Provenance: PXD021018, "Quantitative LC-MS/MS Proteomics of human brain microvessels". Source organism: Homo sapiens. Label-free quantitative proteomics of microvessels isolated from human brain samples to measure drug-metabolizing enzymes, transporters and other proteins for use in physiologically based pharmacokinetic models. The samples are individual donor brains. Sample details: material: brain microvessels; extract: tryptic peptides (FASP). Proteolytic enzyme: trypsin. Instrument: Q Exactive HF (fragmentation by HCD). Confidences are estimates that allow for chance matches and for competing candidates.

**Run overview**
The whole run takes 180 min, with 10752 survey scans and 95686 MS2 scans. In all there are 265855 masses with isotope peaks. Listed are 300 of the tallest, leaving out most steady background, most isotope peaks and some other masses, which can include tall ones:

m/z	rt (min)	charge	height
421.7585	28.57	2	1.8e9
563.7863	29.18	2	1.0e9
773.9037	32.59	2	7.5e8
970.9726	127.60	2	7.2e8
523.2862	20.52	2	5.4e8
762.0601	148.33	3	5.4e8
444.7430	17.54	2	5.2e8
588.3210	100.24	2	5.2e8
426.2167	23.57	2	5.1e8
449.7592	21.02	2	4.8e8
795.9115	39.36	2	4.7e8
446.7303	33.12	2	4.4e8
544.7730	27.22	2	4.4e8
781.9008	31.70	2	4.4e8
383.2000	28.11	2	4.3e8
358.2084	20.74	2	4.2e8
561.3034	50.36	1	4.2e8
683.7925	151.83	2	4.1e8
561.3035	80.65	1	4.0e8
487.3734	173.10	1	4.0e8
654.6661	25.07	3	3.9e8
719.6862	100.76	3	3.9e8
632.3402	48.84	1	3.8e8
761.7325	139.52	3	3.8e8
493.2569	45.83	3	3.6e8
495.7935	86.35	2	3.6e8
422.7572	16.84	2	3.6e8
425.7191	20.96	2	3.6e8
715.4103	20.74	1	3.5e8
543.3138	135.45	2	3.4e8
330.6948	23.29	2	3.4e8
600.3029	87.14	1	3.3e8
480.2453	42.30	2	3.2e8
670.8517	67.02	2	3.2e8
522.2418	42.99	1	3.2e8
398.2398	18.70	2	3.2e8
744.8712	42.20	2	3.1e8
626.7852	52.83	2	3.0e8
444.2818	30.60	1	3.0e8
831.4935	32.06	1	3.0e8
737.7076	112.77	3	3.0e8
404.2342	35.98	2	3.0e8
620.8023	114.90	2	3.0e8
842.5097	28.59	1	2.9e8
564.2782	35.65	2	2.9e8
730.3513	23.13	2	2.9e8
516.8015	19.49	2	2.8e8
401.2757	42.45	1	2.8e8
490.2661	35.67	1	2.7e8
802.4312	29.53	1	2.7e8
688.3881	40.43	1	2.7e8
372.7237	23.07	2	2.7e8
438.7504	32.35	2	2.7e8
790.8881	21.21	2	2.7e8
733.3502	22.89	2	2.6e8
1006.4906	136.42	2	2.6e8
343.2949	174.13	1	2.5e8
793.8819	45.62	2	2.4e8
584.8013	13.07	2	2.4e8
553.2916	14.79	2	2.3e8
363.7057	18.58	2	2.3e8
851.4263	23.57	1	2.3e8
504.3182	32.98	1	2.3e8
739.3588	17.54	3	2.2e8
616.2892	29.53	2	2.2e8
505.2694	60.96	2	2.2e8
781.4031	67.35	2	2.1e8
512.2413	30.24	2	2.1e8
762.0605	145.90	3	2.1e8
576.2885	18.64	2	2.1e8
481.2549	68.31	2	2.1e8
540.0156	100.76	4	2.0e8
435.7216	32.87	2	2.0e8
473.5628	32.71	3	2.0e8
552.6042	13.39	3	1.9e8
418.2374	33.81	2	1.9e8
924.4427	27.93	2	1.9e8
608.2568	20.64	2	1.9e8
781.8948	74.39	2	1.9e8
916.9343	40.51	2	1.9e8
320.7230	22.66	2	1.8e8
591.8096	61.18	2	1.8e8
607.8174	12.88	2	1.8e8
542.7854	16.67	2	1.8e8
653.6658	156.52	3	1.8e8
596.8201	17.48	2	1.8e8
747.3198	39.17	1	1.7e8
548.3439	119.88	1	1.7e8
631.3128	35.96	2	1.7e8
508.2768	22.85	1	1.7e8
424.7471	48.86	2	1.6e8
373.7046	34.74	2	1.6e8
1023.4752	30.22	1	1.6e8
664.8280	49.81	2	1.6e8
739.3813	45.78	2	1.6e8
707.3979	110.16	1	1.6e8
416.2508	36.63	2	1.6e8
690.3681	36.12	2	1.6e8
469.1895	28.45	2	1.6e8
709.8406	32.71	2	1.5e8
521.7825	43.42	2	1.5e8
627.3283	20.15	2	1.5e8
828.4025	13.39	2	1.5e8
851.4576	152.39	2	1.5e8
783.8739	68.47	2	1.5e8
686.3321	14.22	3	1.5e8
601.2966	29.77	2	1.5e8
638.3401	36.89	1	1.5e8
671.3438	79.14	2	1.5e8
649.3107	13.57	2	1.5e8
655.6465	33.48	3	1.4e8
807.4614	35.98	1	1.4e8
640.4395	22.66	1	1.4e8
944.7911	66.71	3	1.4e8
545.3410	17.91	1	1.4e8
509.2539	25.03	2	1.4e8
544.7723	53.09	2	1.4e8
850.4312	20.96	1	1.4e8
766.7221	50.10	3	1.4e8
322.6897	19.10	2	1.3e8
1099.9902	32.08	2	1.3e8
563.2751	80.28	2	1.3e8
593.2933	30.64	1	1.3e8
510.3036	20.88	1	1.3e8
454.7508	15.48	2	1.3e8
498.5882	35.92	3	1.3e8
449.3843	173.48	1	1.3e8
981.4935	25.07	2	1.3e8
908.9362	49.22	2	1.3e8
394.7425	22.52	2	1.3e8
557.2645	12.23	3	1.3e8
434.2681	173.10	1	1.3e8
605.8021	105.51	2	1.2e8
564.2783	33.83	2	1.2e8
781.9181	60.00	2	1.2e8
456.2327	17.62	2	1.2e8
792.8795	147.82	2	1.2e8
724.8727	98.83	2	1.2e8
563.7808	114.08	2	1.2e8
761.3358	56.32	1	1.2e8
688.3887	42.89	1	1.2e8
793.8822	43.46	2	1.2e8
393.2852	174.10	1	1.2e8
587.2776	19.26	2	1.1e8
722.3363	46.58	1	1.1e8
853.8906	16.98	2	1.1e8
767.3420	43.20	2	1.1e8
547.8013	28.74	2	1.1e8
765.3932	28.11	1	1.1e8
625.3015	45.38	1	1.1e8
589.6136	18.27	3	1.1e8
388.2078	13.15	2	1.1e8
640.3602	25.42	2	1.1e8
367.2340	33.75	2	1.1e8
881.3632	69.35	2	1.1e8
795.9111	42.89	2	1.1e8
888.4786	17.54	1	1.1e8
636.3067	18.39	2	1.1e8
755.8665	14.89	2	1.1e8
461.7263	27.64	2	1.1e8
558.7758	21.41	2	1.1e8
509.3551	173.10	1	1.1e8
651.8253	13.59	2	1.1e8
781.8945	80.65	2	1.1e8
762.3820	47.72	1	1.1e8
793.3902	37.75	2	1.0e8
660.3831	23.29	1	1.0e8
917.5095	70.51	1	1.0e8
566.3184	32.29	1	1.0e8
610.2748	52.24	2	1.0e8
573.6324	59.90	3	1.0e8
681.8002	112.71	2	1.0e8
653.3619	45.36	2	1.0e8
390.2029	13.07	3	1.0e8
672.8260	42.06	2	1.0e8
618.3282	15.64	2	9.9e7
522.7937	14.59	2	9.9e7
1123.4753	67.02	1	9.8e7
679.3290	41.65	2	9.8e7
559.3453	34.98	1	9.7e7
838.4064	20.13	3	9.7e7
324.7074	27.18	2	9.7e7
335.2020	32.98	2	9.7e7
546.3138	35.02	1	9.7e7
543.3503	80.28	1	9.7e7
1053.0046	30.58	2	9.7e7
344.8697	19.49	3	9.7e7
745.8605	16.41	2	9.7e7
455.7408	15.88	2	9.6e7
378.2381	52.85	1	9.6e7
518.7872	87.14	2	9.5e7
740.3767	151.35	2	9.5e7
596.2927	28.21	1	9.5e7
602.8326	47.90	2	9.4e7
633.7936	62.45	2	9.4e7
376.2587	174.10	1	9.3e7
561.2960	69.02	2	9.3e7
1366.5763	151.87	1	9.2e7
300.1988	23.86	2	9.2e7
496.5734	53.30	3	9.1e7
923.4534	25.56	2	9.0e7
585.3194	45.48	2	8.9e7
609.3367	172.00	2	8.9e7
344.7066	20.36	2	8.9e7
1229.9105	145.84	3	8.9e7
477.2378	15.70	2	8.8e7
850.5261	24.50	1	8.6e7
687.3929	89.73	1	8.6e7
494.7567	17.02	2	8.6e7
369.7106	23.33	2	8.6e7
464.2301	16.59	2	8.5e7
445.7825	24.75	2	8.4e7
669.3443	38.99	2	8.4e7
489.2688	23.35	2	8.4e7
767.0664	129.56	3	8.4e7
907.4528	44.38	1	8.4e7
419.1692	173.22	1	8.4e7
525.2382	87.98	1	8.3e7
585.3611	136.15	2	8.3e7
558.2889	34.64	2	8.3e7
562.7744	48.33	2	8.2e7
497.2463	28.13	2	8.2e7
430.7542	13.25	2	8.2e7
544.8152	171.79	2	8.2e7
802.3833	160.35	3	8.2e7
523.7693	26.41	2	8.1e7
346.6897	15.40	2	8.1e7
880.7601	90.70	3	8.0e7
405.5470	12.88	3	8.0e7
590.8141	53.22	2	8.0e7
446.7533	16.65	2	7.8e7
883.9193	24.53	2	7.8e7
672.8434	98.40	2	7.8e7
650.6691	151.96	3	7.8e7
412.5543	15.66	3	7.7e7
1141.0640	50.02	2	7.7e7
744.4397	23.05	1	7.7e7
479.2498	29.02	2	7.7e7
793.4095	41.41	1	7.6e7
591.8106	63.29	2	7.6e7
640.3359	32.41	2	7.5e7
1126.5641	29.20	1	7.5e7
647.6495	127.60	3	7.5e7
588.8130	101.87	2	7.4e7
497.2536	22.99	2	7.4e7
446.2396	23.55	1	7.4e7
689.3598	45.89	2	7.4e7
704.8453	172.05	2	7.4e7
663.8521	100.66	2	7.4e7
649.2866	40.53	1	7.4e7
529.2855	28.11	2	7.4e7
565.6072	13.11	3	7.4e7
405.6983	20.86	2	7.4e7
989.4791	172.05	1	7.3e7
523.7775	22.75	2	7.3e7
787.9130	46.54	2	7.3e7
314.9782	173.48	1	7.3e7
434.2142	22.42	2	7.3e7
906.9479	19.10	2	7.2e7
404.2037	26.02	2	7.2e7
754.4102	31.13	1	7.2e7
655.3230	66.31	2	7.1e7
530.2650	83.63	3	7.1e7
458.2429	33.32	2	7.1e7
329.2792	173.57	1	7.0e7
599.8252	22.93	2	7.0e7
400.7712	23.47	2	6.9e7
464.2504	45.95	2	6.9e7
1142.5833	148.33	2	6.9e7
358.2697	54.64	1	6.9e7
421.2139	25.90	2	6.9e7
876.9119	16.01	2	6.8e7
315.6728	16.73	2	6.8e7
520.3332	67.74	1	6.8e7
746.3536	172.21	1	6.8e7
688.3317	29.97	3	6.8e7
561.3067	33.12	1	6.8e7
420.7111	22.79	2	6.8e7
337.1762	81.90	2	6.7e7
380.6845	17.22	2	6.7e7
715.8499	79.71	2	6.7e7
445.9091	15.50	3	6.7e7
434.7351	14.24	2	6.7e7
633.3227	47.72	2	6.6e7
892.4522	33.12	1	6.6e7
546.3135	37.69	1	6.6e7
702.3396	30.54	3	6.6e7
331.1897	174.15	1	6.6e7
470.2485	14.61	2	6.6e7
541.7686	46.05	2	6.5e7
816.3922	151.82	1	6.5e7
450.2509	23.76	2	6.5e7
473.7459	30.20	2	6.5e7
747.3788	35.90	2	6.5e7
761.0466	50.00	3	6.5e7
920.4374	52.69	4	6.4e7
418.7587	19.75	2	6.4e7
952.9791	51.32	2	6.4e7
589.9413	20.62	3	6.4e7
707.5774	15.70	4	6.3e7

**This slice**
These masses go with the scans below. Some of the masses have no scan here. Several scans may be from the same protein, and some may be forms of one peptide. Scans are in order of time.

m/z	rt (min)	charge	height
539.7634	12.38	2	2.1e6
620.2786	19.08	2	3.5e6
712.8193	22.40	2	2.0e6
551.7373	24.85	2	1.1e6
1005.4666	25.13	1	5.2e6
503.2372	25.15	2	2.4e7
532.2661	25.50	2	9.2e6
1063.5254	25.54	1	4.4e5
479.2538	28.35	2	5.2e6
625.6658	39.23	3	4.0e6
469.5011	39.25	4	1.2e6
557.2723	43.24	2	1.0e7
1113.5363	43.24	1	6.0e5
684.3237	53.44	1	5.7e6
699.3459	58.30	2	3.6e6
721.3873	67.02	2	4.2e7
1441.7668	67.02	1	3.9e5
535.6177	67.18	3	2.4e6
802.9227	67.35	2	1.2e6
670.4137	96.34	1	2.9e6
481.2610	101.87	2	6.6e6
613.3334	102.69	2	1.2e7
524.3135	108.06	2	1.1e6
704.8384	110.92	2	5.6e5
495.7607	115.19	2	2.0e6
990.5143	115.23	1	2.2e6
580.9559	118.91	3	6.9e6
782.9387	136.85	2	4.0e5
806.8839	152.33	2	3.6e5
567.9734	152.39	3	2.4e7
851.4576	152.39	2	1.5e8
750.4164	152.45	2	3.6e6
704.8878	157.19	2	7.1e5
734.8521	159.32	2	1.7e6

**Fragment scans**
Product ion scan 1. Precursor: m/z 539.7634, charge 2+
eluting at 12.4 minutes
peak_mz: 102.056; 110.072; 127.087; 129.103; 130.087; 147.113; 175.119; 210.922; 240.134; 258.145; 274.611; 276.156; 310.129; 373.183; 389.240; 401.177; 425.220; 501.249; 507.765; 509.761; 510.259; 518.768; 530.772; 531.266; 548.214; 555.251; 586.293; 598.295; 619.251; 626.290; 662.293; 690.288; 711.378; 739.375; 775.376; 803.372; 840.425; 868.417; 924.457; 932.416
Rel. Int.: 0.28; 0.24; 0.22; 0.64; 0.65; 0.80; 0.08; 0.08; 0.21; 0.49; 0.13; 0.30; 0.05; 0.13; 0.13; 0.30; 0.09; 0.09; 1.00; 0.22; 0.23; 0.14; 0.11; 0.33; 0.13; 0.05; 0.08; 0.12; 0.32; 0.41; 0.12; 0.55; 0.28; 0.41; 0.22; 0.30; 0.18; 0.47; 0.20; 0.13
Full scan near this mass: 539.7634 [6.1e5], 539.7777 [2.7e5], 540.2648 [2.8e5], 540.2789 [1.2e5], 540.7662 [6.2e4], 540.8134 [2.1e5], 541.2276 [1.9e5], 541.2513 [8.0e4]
Likeliest peptide: REDM[Oxidation]AALEK
How sure: 0.99
From: Tubulin alpha-1B chain (TUBA1B, P68363) (or a close relative)
Identified fragments: 147.113 y1; 276.156 y2; 389.240 y3; 401.177 b3; 548.214 b4; 274.611 b4(2+); 619.251 b5; 310.129 b5(2+); 690.288 b6; 803.372 b7; 932.416 b8; 129.103 y1-H2O; 130.087 y1-NH3; 258.145 y2-H2O; 555.251 b5-CH4SO; 626.290 b6-CH4SO; 739.375 b7-CH4SO; 868.417 b8-CH4SO; 373.183 a3; 662.293 a6; 775.376 a7; 507.765 precursor-CH4SO(2+); 102.056 Imm-E

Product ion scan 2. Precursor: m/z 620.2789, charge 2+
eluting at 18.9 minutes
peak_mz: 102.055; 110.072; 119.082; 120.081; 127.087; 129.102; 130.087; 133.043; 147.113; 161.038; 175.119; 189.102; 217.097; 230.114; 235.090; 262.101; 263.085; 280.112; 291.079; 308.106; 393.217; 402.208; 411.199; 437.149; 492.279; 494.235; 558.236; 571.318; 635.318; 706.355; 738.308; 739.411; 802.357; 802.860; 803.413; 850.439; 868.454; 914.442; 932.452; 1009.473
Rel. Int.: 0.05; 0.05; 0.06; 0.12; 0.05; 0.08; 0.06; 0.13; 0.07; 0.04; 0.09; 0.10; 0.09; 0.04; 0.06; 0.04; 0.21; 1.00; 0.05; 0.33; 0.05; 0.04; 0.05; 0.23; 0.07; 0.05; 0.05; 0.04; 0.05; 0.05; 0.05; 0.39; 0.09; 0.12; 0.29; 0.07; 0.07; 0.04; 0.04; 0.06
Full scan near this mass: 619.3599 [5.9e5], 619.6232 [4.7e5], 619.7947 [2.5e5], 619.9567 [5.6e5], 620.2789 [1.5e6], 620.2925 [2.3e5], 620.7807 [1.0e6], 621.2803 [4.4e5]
Likeliest peptide: C[Carbamidomethyl]FEPANQM[Oxidation]VK
How sure: 0.99
From: Tubulin alpha-1B chain (TUBA1B, P68363) (or a close relative)
Identified fragments: 147.113 y1; 393.217 y3; 635.318 y5; 706.355 y6; 803.413 y7; 402.208 y7(2+); 932.452 y8; 308.106 b2; 437.149 b3; 129.102 y1-H2O; 130.087 y1-NH3; 571.318 y5-CH4SO; 739.411 y7-CH4SO; 868.454 y8-CH4SO; 914.442 y8-H2O; 133.043 a1; 280.112 a2; 411.199 internal PANQ; 558.236 internal PANQM[Oxidation]; 102.055 Imm-E; 120.081 Imm-F

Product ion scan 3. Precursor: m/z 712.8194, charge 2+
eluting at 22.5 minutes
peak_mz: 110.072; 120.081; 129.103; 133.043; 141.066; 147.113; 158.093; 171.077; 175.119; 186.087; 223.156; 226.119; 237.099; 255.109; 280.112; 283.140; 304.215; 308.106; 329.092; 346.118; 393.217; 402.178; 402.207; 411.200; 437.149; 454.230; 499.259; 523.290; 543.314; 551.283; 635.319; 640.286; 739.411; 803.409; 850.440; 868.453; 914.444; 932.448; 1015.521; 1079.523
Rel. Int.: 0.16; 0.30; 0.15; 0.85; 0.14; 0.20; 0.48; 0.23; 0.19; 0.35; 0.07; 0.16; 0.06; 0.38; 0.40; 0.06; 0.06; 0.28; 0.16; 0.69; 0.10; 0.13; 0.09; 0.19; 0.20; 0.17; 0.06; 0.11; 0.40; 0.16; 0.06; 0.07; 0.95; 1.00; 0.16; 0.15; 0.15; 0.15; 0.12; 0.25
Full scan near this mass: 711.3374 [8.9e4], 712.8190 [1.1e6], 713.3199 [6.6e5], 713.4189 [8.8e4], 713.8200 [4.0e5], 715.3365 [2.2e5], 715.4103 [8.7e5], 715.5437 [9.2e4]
Relative to scan 2, this peptide measures about 185.08 Da heavier. Recurring here: that scan's y1, y3, y5, y7, y7(2+) and y8.
Likeliest peptide: NAC[Carbamidomethyl]FEPANQM[Oxidation]VK
How sure: 0.99
From: Tubulin alpha-1B chain (TUBA1B, P68363) (or a close relative)
Identified fragments: 147.113 y1; 393.217 y3; 635.319 y5; 803.409 y7; 402.207 y7(2+); 932.448 y8; 1079.523 y9; 186.087 b2; 346.118 b3; 129.103 y1-H2O; 739.411 y7-CH4SO; 868.453 y8-CH4SO; 914.444 y8-H2O; 1015.521 y9-CH4SO; 329.092 b3-NH3; 158.093 a2; 283.140 internal PAN; 411.200 internal PANQ; 437.149 internal C[Carbamidomethyl]FE; 120.081 Imm-F; 133.043 Imm-C(cam)

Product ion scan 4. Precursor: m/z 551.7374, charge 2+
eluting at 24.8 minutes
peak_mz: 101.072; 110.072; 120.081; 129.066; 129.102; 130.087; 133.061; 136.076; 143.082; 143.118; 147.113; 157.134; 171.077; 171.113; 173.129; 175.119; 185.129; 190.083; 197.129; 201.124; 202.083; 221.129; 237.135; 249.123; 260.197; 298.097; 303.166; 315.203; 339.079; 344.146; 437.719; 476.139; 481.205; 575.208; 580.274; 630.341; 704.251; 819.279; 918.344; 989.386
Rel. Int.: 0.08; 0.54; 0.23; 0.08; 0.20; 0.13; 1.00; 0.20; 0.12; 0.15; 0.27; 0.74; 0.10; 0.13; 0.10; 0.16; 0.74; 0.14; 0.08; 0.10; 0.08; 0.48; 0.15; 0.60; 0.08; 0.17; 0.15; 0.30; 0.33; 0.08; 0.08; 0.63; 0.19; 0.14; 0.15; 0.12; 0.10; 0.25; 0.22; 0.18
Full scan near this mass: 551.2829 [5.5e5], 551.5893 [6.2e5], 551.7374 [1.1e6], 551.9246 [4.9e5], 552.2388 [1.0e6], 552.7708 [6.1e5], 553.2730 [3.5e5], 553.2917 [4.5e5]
Likeliest peptide: IAVDEVHC[Carbamidomethyl]C[Carbamidomethyl]
How sure: 0.99
From: ATP-dependent DNA helicase Q1 (RECQL, P46063)
Identified fragments: 339.079 y2; 476.139 y3; 575.208 y4; 704.251 y5; 819.279 y6; 918.344 y7; 989.386 y8; 185.129 b2; 157.134 a2; 344.146 internal VDE; 481.205 internal DEVH; 110.072 Imm-H

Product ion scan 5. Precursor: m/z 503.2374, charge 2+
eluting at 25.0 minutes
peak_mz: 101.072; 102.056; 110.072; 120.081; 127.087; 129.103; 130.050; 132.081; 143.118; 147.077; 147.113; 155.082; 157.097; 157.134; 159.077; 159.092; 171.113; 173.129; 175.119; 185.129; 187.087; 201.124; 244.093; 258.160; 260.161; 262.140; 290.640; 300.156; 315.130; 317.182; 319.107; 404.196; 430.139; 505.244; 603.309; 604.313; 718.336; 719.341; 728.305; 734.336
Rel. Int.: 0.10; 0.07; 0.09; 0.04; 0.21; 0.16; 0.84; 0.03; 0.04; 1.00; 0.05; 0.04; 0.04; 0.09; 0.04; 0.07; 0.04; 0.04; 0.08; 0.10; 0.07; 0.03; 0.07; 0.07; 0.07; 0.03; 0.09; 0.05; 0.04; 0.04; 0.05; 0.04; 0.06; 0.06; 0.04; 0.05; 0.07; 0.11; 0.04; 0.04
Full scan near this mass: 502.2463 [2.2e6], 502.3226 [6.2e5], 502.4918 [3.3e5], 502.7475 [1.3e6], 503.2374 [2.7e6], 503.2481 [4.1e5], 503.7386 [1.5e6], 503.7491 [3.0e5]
Likeliest peptide: LADQC[Carbamidomethyl]TGLQ
How sure: 0.98
From: Tubulin alpha-1B chain (TUBA1B, P68363) (or a close relative)
Identified fragments: 147.077 y1; 260.161 y2; 317.182 y3; 185.129 b2; 300.156 b3; 130.050 y1-NH3; 728.305 b7-H2O; 157.134 a2; 143.118 internal GL-CO; 159.077 internal TG; 171.113 internal GL; 244.093 internal DQ; 315.130 internal ADQ; 319.107 internal C[Carbamidomethyl]TG; 101.072 Imm-Q

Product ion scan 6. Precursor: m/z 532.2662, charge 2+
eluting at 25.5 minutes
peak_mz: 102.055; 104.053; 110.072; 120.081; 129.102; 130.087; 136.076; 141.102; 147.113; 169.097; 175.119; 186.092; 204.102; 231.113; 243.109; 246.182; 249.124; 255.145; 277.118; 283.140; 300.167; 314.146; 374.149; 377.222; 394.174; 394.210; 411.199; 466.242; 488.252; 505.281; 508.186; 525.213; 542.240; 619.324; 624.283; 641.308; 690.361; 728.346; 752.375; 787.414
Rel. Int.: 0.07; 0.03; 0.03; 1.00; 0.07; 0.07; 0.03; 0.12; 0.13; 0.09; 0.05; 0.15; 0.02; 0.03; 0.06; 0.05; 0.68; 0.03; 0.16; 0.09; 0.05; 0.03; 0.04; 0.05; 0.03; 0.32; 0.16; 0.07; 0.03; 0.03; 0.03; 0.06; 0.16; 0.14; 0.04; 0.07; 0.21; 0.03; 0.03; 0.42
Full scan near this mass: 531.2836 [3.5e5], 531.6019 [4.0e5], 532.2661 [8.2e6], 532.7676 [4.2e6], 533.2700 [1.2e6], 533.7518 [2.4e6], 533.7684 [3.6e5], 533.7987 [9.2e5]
Likeliest peptide: FEPANQMVK
How sure: 0.99
From: Tubulin alpha-1B chain (TUBA1B, P68363) (or a close relative)
Identified fragments: 147.113 y1; 246.182 y2; 377.222 y3; 505.281 y4; 619.324 y5; 690.361 y6; 787.414 y7; 394.210 y7(2+); 277.118 b2; 129.102 y1-H2O; 130.087 y1-NH3; 488.252 y4-NH3; 249.124 a2; 141.102 internal PA-CO; 169.097 internal PA; 243.109 internal NQ; 283.140 internal PAN; 314.146 internal ANQ; 374.149 internal NQM; 411.199 internal PANQ; 542.240 internal PANQM; 641.308 internal PANQMV; 102.055 Imm-E; 104.053 Imm-M; 120.081 Imm-F

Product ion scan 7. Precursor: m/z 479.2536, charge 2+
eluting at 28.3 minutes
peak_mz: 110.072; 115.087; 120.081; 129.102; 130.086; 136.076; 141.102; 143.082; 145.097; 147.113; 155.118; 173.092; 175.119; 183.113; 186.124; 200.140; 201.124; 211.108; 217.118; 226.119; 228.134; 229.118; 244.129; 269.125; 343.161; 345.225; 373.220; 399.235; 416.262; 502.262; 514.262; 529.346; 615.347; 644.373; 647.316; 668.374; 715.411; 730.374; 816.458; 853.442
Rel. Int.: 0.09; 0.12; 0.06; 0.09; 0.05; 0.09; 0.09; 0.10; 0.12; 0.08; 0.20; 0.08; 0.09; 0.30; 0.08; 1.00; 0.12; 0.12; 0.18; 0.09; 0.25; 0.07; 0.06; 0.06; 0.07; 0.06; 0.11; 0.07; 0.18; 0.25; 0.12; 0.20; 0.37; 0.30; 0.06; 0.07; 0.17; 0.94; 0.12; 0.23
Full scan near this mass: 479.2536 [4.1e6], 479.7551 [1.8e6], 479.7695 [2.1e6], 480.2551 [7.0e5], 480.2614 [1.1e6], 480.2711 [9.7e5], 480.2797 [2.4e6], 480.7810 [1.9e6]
Likeliest peptide: NLDIERPT
How sure: 0.99
From: Tubulin alpha-1B chain (TUBA1B, P68363) (or a close relative)
Identified fragments: 217.118 y2; 373.220 y3; 502.262 y4; 615.347 y5; 730.374 y6; 228.134 b2; 343.161 b3; 211.108 b2-NH3; 200.140 a2; 201.124 internal LD-CO; 229.118 internal LD; 399.235 internal IER; 514.262 internal DIER

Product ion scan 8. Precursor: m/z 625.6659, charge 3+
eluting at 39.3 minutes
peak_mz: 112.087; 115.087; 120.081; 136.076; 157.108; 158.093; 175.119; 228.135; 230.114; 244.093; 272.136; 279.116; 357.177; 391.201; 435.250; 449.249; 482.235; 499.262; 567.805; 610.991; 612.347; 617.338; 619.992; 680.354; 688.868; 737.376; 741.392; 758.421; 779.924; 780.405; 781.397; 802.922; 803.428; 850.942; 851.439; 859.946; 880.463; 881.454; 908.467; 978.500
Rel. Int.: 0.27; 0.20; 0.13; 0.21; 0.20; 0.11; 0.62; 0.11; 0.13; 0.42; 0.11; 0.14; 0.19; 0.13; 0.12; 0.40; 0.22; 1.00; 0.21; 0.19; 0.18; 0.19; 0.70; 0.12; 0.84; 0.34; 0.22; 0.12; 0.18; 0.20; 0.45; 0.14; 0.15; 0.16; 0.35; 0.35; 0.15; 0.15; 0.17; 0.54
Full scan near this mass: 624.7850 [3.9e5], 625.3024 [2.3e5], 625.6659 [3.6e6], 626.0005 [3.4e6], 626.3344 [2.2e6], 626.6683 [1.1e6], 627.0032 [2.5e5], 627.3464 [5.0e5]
Likeliest peptide: RNLDIERPTYTNLNR
How sure: 0.99
From: Tubulin alpha-1B chain (TUBA1B, P68363) (or a close relative)
Identified fragments: 175.119 y1; 617.338 y5; 780.405 y6; 881.454 y7; 978.500 y8; 567.805 y9(2+); 688.868 y11(2+); 802.922 y13(2+); 859.946 y14(2+); 499.262 b4; 612.347 b5; 741.392 b6; 449.249 b7(2+); 680.354 b11(2+); 737.376 b12(2+); 850.942 b14(2+); 157.108 y1-H2O; 158.093 y1-NH3; 272.136 y2-NH3; 851.439 y14-NH3(2+); 482.235 b4-NH3; 880.463 b7-NH3; 619.992 precursor-NH3(3+); 228.135 internal NL; 112.087 Imm-R-NH3; 136.076 Imm-Y; 803.428 y13(2+) M+1

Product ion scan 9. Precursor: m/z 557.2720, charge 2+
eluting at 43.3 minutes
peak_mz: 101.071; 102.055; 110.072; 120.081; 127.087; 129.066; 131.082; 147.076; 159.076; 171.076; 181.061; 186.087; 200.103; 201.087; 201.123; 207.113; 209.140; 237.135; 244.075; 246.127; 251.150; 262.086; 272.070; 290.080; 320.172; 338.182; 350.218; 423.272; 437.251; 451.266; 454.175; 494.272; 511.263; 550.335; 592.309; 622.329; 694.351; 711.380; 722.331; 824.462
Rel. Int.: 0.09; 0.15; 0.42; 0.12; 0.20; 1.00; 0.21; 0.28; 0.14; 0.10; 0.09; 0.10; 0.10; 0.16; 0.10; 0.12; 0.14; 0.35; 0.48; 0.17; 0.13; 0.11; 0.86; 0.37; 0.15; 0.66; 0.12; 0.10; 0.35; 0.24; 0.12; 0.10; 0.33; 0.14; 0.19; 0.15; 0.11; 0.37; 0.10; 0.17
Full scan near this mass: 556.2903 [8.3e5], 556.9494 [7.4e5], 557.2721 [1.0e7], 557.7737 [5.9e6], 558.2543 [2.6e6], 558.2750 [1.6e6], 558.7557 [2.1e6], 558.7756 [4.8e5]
Likeliest peptide: EC[Carbamidomethyl]ISIHVGQA
How sure: 0.85
From: Tubulin alpha-1B chain (TUBA1B, P68363) (or a close relative)
Identified fragments: 511.263 y5; 711.380 y7; 824.462 y8; 290.080 b2; 200.103 y2-H2O; 201.087 y2-NH3; 694.351 y7-NH3; 272.070 b2-H2O; 722.331 b6-H2O; 102.055 a1; 262.086 a2; 320.172 internal SIH-H2O; 338.182 internal SIH; 350.218 internal IHV; 437.251 internal SIHV; 451.266 internal ISIH; 101.071 Imm-Q; 110.072 Imm-H

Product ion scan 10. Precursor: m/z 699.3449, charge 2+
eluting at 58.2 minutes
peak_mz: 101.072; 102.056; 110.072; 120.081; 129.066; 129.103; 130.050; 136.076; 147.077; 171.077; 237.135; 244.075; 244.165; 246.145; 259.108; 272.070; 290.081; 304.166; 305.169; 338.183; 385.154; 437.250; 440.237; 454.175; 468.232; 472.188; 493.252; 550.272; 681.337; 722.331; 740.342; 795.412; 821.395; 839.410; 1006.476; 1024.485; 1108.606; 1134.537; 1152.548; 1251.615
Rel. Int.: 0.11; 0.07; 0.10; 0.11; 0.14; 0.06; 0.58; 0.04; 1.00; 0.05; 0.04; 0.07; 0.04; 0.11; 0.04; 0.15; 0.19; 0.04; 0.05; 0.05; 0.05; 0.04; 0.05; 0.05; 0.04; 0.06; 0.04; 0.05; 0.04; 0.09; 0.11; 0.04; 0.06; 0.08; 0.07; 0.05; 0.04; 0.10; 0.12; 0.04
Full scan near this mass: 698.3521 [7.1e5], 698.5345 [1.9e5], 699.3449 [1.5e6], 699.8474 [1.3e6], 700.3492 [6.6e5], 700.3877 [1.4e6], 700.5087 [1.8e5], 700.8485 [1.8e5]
Against scan 9, the neutral mass is about 284.15 Da heavier. The peaks in common include that scan's b2. Shifted by that mass: that scan's y5 to 795.412 (y8 here), y8 to 1108.606 (y11 here).
Likeliest peptide: EC[Carbamidomethyl]ISIHVGQAGVQ
How sure: 0.99
From: Tubulin alpha-1B chain (TUBA1B, P68363) (or a close relative)
Identified fragments: 147.077 y1; 246.145 y2; 795.412 y8; 1108.606 y11; 290.081 b2; 740.342 b6; 839.410 b7; 1024.485 b9; 1152.548 b11; 1251.615 b12; 129.066 y1-H2O; 130.050 y1-NH3; 272.070 b2-H2O; 385.154 b3-H2O; 472.188 b4-H2O; 722.331 b6-H2O; 821.395 b7-H2O; 1006.476 b9-H2O; 1134.537 b11-H2O; 102.056 a1; 237.135 internal HV; 338.183 internal SIH; 437.250 internal SIHV; 101.072 Imm-Q; 110.072 Imm-H

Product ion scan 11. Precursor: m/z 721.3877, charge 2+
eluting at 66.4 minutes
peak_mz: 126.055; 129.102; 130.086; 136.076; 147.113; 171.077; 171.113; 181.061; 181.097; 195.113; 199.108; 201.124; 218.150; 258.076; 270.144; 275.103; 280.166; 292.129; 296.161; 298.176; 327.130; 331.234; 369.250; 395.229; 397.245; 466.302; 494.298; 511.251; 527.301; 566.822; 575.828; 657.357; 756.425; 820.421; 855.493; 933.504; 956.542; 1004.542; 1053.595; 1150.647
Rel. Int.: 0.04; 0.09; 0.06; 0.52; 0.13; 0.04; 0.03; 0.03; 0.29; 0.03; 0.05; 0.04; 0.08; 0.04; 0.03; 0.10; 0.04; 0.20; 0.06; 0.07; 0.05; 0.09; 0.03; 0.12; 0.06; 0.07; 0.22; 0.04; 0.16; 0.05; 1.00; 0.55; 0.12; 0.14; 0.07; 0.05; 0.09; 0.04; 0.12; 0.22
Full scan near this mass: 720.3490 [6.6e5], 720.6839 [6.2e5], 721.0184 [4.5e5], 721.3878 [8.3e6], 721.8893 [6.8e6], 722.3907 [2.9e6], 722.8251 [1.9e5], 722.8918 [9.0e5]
Likeliest peptide: YQPPTVVPGGDLAK
How sure: 0.99
From: Tubulin alpha-1B chain (TUBA1B, P68363) (or a close relative)
Identified fragments: 147.113 y1; 218.150 y2; 331.234 y3; 657.357 y7; 756.425 y8; 855.493 y9; 956.542 y10; 1053.595 y11; 527.301 y11(2+); 1150.647 y12; 575.828 y12(2+); 292.129 b2; 129.102 y1-H2O; 130.086 y1-NH3; 201.124 y2-NH3; 566.822 y12-H2O(2+); 275.103 b2-NH3; 171.113 internal PT-CO; 181.097 internal PT-H2O; 195.113 internal PP; 199.108 internal PT; 280.166 internal PTV-H2O; 296.161 internal PPT; 298.176 internal PTV; 327.130 internal PGGD; 395.229 internal PPTV; 397.245 internal PTVV; 494.298 internal PPTVV; 511.251 internal PGGDLA; 136.076 Imm-Y

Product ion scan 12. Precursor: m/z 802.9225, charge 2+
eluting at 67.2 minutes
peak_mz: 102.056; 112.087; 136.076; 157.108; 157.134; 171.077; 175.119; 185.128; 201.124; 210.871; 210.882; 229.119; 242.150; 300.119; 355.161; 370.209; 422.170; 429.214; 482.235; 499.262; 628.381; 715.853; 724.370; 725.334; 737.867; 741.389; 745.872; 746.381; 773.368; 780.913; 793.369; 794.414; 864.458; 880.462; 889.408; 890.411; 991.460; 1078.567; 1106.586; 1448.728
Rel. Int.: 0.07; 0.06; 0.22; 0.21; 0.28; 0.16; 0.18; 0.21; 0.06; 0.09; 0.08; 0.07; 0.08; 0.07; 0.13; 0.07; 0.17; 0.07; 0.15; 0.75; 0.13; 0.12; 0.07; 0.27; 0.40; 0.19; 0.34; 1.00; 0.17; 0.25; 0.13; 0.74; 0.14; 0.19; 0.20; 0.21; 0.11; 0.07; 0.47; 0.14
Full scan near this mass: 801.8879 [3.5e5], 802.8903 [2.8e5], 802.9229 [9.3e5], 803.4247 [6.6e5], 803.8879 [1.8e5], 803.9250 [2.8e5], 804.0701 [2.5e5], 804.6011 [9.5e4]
Likeliest peptide: RNLDIERPTYTNL
How sure: 0.80
From: Tubulin alpha-1B chain (TUBA1B, P68363) (or a close relative), if the peptide is right
Identified fragments: 864.458 y7; 1106.586 y9; 1448.728 y12; 499.262 b4; 741.389 b6; 229.119 y2-NH3; 482.235 b4-NH3; 724.370 b6-NH3; 880.462 b7-NH3; 1078.567 b9-NH3; 794.414 precursor-NH3(2+); 102.056 Imm-E; 112.087 Imm-R-NH3; 136.076 Imm-Y

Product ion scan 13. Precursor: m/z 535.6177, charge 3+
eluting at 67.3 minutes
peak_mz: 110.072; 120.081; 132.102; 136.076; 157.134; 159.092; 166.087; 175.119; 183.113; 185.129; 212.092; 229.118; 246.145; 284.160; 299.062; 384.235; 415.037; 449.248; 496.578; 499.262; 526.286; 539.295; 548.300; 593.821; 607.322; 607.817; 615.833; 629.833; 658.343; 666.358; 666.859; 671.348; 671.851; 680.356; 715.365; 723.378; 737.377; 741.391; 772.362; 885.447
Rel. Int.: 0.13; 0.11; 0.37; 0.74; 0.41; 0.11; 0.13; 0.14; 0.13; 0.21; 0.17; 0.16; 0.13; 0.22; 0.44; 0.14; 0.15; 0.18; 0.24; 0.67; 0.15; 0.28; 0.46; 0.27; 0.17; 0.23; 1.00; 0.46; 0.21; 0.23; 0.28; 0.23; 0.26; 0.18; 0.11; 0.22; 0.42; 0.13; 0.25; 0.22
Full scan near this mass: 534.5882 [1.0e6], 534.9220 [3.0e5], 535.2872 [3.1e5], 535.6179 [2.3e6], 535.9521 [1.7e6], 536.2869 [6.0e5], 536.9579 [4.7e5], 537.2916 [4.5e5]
Relative to scan 8, the neutral mass is about 270.14 Da lighter. Recurring here: scan 8's b4, b6, b7(2+), b11(2+) and b12(2+).
Likeliest peptide: RNLDIERPTYTNL
How sure: 0.99
From: Tubulin alpha-1B chain (TUBA1B, P68363) (or a close relative)
Identified fragments: 132.102 y1; 246.145 y2; 384.235 b3; 499.262 b4; 741.391 b6; 449.248 b7(2+); 548.300 b9(2+); 629.833 b10(2+); 680.356 b11(2+); 737.377 b12(2+); 229.118 y2-NH3; 723.378 b6-H2O; 539.295 b9-H2O(2+); 671.348 b11-H2O(2+); 136.076 Imm-Y; 671.851 b11-H2O(2+) M+1

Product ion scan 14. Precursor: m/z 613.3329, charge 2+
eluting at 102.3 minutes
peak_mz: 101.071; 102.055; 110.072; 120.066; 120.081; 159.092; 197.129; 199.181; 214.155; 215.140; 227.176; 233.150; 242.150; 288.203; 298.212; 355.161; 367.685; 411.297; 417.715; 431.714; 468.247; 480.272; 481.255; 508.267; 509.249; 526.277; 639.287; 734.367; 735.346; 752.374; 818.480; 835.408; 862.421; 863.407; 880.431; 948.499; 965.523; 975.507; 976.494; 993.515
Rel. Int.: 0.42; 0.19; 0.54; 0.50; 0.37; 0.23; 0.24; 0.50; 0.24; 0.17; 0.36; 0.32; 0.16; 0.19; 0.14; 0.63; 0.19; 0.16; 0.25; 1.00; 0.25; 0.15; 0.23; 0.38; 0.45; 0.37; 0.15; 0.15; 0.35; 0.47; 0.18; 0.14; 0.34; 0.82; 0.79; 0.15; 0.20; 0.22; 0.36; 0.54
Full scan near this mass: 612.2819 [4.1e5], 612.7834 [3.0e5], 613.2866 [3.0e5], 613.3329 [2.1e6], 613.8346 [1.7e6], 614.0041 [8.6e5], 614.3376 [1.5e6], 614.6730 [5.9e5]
Likeliest peptide: QLFHPEQLIT
How sure: 0.50
Runners-up: QIFHPEQLIT - 0.50
From: Tubulin alpha-1B chain (TUBA1B, P68363) (or a close relative)
Identified fragments for the leading candidate: 120.066 y1; 233.150 y2; 242.150 b2; 526.277 b4; 752.374 b6; 880.431 b7; 993.515 b8; 102.055 y1-H2O; 215.140 y2-H2O; 508.267 b4-H2O; 509.249 b4-NH3; 734.367 b6-H2O; 735.346 b6-NH3; 367.685 b6-H2O(2+); 862.421 b7-H2O; 863.407 b7-NH3; 431.714 b7-H2O(2+); 975.507 b8-H2O; 976.494 b8-NH3; 101.071 a1; 214.155 a2; 965.523 a8; 199.181 internal LI-CO; 227.176 internal LI; 355.161 internal PEQ; 468.247 internal PEQL; 110.072 Imm-H; 120.081 Imm-F

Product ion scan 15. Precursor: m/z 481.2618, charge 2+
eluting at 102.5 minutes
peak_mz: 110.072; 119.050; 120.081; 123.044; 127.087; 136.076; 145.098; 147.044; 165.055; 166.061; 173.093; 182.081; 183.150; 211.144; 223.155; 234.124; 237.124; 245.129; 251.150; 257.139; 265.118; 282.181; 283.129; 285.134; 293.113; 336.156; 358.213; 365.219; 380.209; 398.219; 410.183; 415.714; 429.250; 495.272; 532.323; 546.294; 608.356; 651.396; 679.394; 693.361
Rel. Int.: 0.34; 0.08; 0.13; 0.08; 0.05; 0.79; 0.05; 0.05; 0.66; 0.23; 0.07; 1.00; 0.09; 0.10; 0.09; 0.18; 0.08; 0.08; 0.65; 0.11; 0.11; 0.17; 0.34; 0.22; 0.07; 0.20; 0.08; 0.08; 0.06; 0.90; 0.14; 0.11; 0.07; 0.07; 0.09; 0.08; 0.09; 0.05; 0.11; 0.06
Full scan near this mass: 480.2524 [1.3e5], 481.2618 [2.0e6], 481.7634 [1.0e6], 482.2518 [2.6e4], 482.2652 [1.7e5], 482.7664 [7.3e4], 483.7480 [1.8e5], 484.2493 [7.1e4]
Likeliest peptide: IHFPLATY
How sure: 0.99
From: Tubulin alpha-1B chain (TUBA1B, P68363) (or a close relative)
Identified fragments: 182.081 y1; 283.129 y2; 251.150 b2; 398.219 b3; 495.272 b4; 608.356 b5; 679.394 b6; 265.118 y2-H2O; 336.156 y3-H2O; 546.294 y5-H2O; 693.361 y6-H2O; 415.714 y7-H2O(2+); 380.209 b3-H2O; 223.155 a2; 651.396 a6; 145.098 internal AT-CO; 173.093 internal AT; 183.150 internal PL-CO; 211.144 internal PL; 245.129 internal FP; 257.139 internal HF-CO; 282.181 internal PLA; 285.134 internal HF; 358.213 internal FPL; 429.250 internal FPLA; 110.072 Imm-H; 120.081 Imm-F; 136.076 Imm-Y

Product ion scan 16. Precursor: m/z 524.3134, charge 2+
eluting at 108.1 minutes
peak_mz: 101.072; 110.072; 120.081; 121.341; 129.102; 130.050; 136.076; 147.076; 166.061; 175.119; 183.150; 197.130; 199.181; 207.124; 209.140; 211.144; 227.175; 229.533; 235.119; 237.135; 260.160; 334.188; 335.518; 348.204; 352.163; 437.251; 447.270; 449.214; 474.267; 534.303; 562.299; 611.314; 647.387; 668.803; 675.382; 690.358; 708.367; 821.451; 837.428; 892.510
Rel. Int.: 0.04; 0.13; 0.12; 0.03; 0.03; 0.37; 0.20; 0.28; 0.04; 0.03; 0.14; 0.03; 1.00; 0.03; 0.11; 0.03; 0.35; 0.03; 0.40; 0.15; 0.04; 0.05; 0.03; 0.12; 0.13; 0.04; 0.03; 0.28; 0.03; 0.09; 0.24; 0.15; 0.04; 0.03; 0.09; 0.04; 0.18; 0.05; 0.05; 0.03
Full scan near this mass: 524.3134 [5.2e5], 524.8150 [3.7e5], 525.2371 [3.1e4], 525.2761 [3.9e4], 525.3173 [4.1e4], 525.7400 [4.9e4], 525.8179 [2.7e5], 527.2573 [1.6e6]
Likeliest peptide: LILPHVDIQ
How sure: 0.99
From: Isocitrate dehydrogenase [NADP], mitochondrial (IDH2, P48735)
Identified fragments: 147.076 y1; 260.160 y2; 611.314 y5; 708.367 y6; 821.451 y7; 227.175 b2; 130.050 y1-NH3; 690.358 y6-H2O; 199.181 a2; 183.150 internal LP-CO; 207.124 internal PH-CO; 209.140 internal HV-CO; 211.144 internal LP; 235.119 internal PH; 237.135 internal HV; 334.188 internal PHV; 348.204 internal LPH; 352.163 internal HVD; 447.270 internal LPHV; 449.214 internal PHVD; 562.299 internal PHVDI; 101.072 Imm-Q; 110.072 Imm-H

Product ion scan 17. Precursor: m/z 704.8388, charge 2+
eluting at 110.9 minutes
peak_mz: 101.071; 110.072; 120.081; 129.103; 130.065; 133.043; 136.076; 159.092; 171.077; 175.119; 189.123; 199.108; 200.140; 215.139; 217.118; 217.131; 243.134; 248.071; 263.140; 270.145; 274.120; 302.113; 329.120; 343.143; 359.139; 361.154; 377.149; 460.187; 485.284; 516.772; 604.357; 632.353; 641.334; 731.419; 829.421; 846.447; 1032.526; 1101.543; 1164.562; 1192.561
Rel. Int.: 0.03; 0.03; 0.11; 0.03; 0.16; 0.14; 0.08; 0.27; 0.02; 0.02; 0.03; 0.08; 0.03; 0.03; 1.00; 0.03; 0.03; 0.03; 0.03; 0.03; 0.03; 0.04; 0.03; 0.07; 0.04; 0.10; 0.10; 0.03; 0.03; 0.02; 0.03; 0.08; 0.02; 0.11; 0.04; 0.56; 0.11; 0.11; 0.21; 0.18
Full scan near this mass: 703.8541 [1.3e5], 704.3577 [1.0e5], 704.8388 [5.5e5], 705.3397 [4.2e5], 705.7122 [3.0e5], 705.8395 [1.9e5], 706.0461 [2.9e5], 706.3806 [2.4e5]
Likeliest peptide: RSIQFVDWC[Carbamidomethyl]PT
How sure: 0.99
From: Tubulin alpha-1B chain (TUBA1B, P68363) (or a close relative)
Identified fragments: 217.118 y2; 377.149 y3; 485.284 b4; 632.353 b5; 731.419 b6; 846.447 b7; 1032.526 b8; 516.772 b8(2+); 1192.561 b9; 199.108 y2-H2O; 359.139 y3-H2O; 829.421 b7-NH3; 604.357 a5; 1164.562 a9; 274.120 internal DW-CO; 302.113 internal DW; 101.071 Imm-Q; 120.081 Imm-F; 133.043 Imm-C(cam); 159.092 Imm-W

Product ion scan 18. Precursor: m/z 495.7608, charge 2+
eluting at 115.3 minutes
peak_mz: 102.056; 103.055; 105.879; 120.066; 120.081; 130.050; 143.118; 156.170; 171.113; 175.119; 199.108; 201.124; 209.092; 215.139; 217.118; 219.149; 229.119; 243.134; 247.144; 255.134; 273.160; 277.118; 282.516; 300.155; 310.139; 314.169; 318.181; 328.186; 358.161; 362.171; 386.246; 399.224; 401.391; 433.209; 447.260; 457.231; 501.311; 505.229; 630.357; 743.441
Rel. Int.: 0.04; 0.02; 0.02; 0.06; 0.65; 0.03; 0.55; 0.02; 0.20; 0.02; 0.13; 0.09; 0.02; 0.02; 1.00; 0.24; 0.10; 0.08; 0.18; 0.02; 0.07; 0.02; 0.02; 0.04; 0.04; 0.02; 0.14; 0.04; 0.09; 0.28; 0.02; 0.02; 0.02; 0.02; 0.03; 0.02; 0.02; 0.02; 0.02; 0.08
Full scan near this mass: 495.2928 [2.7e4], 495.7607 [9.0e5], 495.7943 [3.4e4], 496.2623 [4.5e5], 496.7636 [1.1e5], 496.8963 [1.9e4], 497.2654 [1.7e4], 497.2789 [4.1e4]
Likeliest peptide: AVFVDLEPT
How sure: 0.95
From: Tubulin alpha-1B chain (TUBA1B, P68363) (or a close relative)
Identified fragments: 120.066 y1; 217.118 y2; 171.113 b2; 318.181 b3; 102.056 y1-H2O; 199.108 y2-H2O; 143.118 a2; 201.124 internal DL-CO; 215.139 internal LE-CO; 219.149 internal VF-CO; 229.119 internal DL; 243.134 internal LE; 247.144 internal VF; 328.186 internal VDL; 358.161 internal DLE; 362.171 internal FVD; 457.231 internal VDLE; 120.081 Imm-F

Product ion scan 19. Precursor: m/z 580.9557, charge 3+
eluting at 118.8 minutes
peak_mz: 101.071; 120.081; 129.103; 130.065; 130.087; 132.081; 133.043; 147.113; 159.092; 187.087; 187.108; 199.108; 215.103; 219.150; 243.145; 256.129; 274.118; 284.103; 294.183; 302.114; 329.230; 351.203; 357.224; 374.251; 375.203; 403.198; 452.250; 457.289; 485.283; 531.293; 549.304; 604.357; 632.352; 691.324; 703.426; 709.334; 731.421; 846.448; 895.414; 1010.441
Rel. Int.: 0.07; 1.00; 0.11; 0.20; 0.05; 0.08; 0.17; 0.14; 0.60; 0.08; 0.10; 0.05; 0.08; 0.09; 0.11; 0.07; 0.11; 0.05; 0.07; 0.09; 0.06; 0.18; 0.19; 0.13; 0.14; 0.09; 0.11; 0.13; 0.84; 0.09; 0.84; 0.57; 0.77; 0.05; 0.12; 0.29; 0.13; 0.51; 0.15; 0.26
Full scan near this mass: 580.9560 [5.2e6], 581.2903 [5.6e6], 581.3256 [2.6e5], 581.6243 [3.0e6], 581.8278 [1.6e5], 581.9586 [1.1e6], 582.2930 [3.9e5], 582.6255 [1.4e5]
Relative to scan 17, the neutral mass is about 332.18 Da heavier. Shared peaks include scan 17's b4, b5, b6 and b7. Shifted by that mass: scan 17's y2 to 549.304 (y5 here), y3 to 709.334 (y6 here).
Likeliest peptide: RSIQFVDWC[Carbamidomethyl]PTGFK
How sure: 0.99
From: Tubulin alpha-1B chain (TUBA1B, P68363) (or a close relative)
Identified fragments: 147.113 y1; 294.183 y2; 351.203 y3; 452.250 y4; 549.304 y5; 709.334 y6; 895.414 y7; 1010.441 y8; 357.224 b3; 485.283 b4; 243.145 b4(2+); 632.352 b5; 731.421 b6; 846.448 b7; 129.103 y1-H2O; 130.087 y1-NH3; 531.293 y5-H2O; 691.324 y6-H2O; 329.230 a3; 457.289 a4; 604.357 a5; 703.426 a6; 187.108 internal VD-CO; 199.108 internal PT; 215.103 internal VD; 256.129 internal PTG; 274.118 internal DW-CO; 302.114 internal DW; 375.203 internal QFV; 403.198 internal PTGF; 101.071 Imm-Q; 120.081 Imm-F; 133.043 Imm-C(cam); 159.092 Imm-W

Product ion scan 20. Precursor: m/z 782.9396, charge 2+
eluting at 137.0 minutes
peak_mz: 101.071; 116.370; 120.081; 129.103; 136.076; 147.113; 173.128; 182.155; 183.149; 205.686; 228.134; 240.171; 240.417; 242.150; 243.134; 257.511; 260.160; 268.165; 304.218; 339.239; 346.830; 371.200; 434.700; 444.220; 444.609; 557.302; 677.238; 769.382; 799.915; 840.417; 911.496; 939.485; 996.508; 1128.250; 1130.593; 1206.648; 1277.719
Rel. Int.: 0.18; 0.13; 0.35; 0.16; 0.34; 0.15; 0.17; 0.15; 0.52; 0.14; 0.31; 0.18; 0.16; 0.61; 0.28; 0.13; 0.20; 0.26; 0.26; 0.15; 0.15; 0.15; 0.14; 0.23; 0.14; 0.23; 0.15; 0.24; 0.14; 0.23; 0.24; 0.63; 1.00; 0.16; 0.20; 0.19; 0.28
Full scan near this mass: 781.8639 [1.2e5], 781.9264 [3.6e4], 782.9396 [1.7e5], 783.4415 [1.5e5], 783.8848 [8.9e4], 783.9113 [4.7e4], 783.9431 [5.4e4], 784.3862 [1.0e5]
Likeliest peptide: RSAELPDAVGPIVQL
How sure: 0.99
From: KH domain-containing RNA-binding protein QKI (QKI, Q96PU8)
Identified fragments: 260.160 y2; 444.220 b4; 557.302 b5; 769.382 b7; 840.417 b8; 939.485 b9; 996.508 b10; 1206.648 b12; 242.150 y2-H2O; 243.134 y2-NH3; 911.496 a9; 228.134 internal AVG; 268.165 internal GPI; 101.071 Imm-Q

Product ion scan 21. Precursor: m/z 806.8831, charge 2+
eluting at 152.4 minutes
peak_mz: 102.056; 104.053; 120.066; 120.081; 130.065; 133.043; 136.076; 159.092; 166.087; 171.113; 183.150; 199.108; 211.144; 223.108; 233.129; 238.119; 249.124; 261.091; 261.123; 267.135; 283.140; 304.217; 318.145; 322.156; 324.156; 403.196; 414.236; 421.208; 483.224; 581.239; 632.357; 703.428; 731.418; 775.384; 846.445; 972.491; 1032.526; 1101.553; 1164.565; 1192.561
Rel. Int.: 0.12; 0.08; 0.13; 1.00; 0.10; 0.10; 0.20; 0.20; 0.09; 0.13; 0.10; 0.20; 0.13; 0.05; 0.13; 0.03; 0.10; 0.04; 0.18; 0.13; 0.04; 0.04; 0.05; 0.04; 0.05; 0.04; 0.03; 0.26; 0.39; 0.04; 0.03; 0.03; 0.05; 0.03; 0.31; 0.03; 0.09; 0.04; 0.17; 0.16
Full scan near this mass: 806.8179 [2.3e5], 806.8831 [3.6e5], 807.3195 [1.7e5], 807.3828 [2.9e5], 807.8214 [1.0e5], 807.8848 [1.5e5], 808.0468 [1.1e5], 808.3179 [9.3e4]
Against scan 19, the neutral mass is about 128.09 Da lighter. The peaks in common include scan 19's b5, b6 and b7. Shifted by that mass: that scan's y2 to 166.087 (y1 here), y3 to 223.108 (y2 here), y4 to 324.156 (y3 here), y5 to 421.208 (y4 here), y6 to 581.239 (y5 here).
Likeliest peptide: RSIQFVDWC[Carbamidomethyl]PTGF
How sure: 0.99
From: Tubulin alpha-1B chain (TUBA1B, P68363) (or a close relative)
Identified fragments: 166.087 y1; 223.108 y2; 324.156 y3; 421.208 y4; 581.239 y5; 632.357 b5; 731.418 b6; 846.445 b7; 1032.526 b8; 1192.561 b9; 403.196 y4-H2O; 703.428 a6; 1164.565 a9; 171.113 internal PT-CO; 199.108 internal PT; 120.081 Imm-F; 133.043 Imm-C(cam); 159.092 Imm-W

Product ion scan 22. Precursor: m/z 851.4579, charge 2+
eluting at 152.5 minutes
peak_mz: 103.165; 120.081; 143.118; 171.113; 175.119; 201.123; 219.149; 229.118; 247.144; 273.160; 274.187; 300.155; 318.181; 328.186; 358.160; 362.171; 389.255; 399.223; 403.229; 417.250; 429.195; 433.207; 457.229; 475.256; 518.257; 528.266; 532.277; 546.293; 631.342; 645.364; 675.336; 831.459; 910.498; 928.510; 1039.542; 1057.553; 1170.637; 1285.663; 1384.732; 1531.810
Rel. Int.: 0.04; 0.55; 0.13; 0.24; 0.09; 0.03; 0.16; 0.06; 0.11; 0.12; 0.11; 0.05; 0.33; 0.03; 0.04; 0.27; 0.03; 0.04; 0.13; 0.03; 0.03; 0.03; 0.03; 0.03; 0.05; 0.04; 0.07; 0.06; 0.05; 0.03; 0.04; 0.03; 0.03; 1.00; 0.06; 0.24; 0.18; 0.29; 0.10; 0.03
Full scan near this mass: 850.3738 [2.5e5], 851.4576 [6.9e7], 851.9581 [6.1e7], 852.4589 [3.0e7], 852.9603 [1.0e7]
Against scan 18, this peptide measures about 711.39 Da heavier. Shared peaks include that scan's b2 and b3. Shifted by that mass: that scan's y1 to 831.459 (y7 here), y2 to 928.510 (y8 here).
Likeliest peptide: AVFVDLEPTVIDEVR
How sure: 0.99
From: Tubulin alpha-1B chain (TUBA1B, P68363) (or a close relative)
Identified fragments: 175.119 y1; 274.187 y2; 403.229 y3; 518.257 y4; 631.342 y5; 831.459 y7; 928.510 y8; 1057.553 y9; 1170.637 y10; 1285.663 y11; 1384.732 y12; 1531.810 y13; 171.113 b2; 318.181 b3; 417.250 b4; 532.277 b5; 645.364 b6; 910.498 y8-H2O; 1039.542 y9-H2O; 143.118 a2; 389.255 a4; 201.123 internal TV; 219.149 internal VF-CO; 229.118 internal DL; 247.144 internal VF; 328.186 internal VDL; 358.160 internal DLE; 362.171 internal FVD; 457.229 internal VDLE; 475.256 internal FVDL; 120.081 Imm-F

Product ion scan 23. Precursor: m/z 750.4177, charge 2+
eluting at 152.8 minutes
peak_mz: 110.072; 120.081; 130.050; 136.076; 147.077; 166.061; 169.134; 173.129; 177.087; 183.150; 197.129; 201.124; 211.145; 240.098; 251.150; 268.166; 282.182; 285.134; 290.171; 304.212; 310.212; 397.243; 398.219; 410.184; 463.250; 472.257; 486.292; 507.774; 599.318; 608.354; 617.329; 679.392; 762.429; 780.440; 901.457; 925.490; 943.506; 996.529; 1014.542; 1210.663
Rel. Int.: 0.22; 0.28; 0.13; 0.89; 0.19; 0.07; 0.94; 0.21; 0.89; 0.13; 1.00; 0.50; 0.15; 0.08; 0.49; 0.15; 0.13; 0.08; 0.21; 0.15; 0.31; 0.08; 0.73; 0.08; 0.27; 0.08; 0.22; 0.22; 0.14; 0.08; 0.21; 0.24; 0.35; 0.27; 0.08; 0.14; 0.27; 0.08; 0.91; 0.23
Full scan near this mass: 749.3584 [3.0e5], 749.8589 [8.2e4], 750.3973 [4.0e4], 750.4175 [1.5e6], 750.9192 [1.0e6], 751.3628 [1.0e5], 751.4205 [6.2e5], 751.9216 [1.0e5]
Compared with scan 15, the neutral mass is about 538.31 Da heavier. The peaks in common include scan 15's b2, b3, b5 and b6.
Likeliest peptide: IHFPLATYAPVISA
How sure: 0.99
From: Tubulin alpha-1B chain (TUBA1B, P68363) (or a close relative)
Identified fragments: 177.087 y2; 290.171 y3; 486.292 y5; 251.150 b2; 398.219 b3; 608.354 b5; 679.392 b6; 780.440 b7; 943.506 b8; 472.257 b8(2+); 1014.542 b9; 507.774 b9(2+); 1210.663 b11; 762.429 b7-H2O; 925.490 b8-H2O; 463.250 b8-H2O(2+); 996.529 b9-H2O; 169.134 internal PV-CO; 173.129 internal IS-CO; 183.150 internal PL-CO; 197.129 internal PV; 201.124 internal IS; 211.145 internal PL; 268.166 internal APV; 282.182 internal PLA; 285.134 internal HF; 310.212 internal PVI; 397.243 internal PVIS; 617.329 internal PLATYA; 110.072 Imm-H; 120.081 Imm-F; 136.076 Imm-Y

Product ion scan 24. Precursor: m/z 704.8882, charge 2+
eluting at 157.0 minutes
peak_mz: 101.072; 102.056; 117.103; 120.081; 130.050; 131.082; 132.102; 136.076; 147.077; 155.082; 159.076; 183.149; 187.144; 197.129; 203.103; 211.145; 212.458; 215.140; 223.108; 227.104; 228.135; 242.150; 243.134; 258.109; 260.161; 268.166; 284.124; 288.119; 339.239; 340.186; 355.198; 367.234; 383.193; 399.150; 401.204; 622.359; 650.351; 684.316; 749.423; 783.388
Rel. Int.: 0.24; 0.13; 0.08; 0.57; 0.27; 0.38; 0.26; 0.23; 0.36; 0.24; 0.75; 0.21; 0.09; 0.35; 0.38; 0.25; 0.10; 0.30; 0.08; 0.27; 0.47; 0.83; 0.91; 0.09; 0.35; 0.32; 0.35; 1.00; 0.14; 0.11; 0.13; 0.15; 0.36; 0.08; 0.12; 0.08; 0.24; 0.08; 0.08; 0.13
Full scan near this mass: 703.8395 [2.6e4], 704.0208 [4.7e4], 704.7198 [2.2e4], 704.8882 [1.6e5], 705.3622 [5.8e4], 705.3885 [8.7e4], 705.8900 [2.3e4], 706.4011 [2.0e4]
Against scan 20, this peptide measures about 156.10 Da lighter. The peaks in common include that scan's y2. Shifted by that mass: that scan's b4 to 288.119 (b3 here), b5 to 401.204 (b4 here), b8 to 684.316 (b7 here), b9 to 783.388 (b8 here).
Likeliest peptide: SAELPDAVGPIVQL
How sure: 0.99
From: KH domain-containing RNA-binding protein QKI (QKI, Q96PU8)
Identified fragments: 132.102 y1; 260.161 y2; 159.076 b2; 288.119 b3; 401.204 b4; 684.316 b7; 783.388 b8; 242.150 y2-H2O; 243.134 y2-NH3; 383.193 b4-H2O; 131.082 a2; 228.135 internal AVG; 268.166 internal GPI; 284.124 internal PDA; 340.186 internal ELP; 367.234 internal VGPI; 101.072 Imm-Q; 102.056 Imm-E

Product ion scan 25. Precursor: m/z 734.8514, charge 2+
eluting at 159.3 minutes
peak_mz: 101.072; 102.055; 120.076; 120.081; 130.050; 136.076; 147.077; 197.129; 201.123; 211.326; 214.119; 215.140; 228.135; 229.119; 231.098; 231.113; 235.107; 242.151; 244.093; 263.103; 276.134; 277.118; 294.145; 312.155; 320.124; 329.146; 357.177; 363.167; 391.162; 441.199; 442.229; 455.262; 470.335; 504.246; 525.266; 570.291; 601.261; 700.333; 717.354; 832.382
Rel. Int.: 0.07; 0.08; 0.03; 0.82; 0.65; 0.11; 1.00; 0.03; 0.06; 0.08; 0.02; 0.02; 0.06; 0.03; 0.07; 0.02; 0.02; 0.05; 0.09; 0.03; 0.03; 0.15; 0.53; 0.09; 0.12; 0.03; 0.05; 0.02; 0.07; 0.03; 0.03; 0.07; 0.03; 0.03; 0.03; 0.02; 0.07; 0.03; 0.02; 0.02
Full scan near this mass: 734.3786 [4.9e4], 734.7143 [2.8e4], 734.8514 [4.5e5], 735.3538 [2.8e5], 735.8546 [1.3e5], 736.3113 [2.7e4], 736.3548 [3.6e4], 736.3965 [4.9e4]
Likeliest peptide: FDGALNVDLTEFQ
How sure: 0.99
From: Tubulin alpha-1B chain (TUBA1B, P68363) (or a close relative)
Identified fragments: 147.077 y1; 294.145 y2; 263.103 b2; 320.124 b3; 391.162 b4; 504.246 b5; 717.354 b7; 832.382 b8; 130.050 y1-NH3; 276.134 y2-H2O; 277.118 y2-NH3; 601.261 b6-NH3; 700.333 b7-NH3; 235.107 a2; 363.167 a4; 197.129 internal LT-H2O; 201.123 internal DL-CO; 214.119 internal NV; 215.140 internal LT; 228.135 internal LN; 229.119 internal DL; 231.098 internal TE; 242.151 internal GAL; 244.093 internal DGA; 329.146 internal NVD; 357.177 internal DGAL; 442.229 internal LNVD; 101.072 Imm-Q; 102.055 Imm-E; 120.081 Imm-F

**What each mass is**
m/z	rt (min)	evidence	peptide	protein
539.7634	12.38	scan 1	REDM[Oxidation]AALEK	TUBA1B (or a close relative)
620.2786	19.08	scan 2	C[Carbamidomethyl]FEPANQM[Oxidation]VK	TUBA1B (or a close relative)
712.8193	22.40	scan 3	NAC[Carbamidomethyl]FEPANQM[Oxidation]VK	TUBA1B (or a close relative)
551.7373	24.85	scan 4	IAVDEVHC[Carbamidomethyl]C[Carbamidomethyl]	RECQL
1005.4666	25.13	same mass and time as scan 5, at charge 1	LADQC[Carbamidomethyl]TGLQ	TUBA1B (or a close relative)
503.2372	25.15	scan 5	LADQC[Carbamidomethyl]TGLQ	TUBA1B (or a close relative)
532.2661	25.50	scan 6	FEPANQMVK	TUBA1B (or a close relative)
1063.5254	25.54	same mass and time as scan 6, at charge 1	FEPANQMVK	TUBA1B (or a close relative)
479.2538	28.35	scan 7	NLDIERPT	TUBA1B (or a close relative)
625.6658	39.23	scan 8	RNLDIERPTYTNLNR	TUBA1B (or a close relative)
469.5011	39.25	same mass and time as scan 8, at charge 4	RNLDIERPTYTNLNR	TUBA1B (or a close relative)
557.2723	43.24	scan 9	EC[Carbamidomethyl]ISIHVGQA	TUBA1B (or a close relative)
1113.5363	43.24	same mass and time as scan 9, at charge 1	EC[Carbamidomethyl]ISIHVGQA	TUBA1B (or a close relative)
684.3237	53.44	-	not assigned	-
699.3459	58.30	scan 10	EC[Carbamidomethyl]ISIHVGQAGVQ	TUBA1B (or a close relative)
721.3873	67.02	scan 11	YQPPTVVPGGDLAK	TUBA1B (or a close relative)
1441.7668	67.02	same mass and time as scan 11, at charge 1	YQPPTVVPGGDLAK	TUBA1B (or a close relative)
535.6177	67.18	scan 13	RNLDIERPTYTNL	TUBA1B (or a close relative)
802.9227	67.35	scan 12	RNLDIERPTYTNL (uncertain)	TUBA1B (or a close relative), if the peptide is right
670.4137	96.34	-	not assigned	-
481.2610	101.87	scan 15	IHFPLATY	TUBA1B (or a close relative)
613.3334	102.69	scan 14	QLFHPEQLIT (I or L uncertain)	TUBA1B (or a close relative)
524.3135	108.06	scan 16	LILPHVDIQ	IDH2
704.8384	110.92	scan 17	RSIQFVDWC[Carbamidomethyl]PT	TUBA1B (or a close relative)
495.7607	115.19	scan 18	AVFVDLEPT	TUBA1B (or a close relative)
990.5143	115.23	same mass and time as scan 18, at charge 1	AVFVDLEPT	TUBA1B (or a close relative)
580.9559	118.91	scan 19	RSIQFVDWC[Carbamidomethyl]PTGFK	TUBA1B (or a close relative)
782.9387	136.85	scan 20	RSAELPDAVGPIVQL	QKI
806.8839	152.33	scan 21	RSIQFVDWC[Carbamidomethyl]PTGF	TUBA1B (or a close relative)
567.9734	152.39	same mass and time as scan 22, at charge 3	AVFVDLEPTVIDEVR	TUBA1B (or a close relative)
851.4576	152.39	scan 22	AVFVDLEPTVIDEVR	TUBA1B (or a close relative)
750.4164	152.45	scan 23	IHFPLATYAPVISA	TUBA1B (or a close relative)
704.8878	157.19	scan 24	SAELPDAVGPIVQL	QKI
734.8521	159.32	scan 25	FDGALNVDLTEFQ	TUBA1B (or a close relative)

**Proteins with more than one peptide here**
- Scans 1, 2, 3, 5, 6, 7, 8, 9, 10, 11, 13, 14, 15, 17, 18, 19, 21, 22, 23 and 25: 20 peptides of Tubulin alpha-1B chain (TUBA1B, P68363). These scans cover residues 3-15, 65-79, 85-94, 125-133, 215-229, 244-256, 265-278, 293-304, 339-352, 357-370 and 422-430 of its 451 residues. Each could also come from a close relative. Scan 12 may belong here too.
- Scans 20 and 24: 2 peptides of KH domain-containing RNA-binding protein QKI (QKI, Q96PU8). These scans cover residues 68-82 of its 341 residues.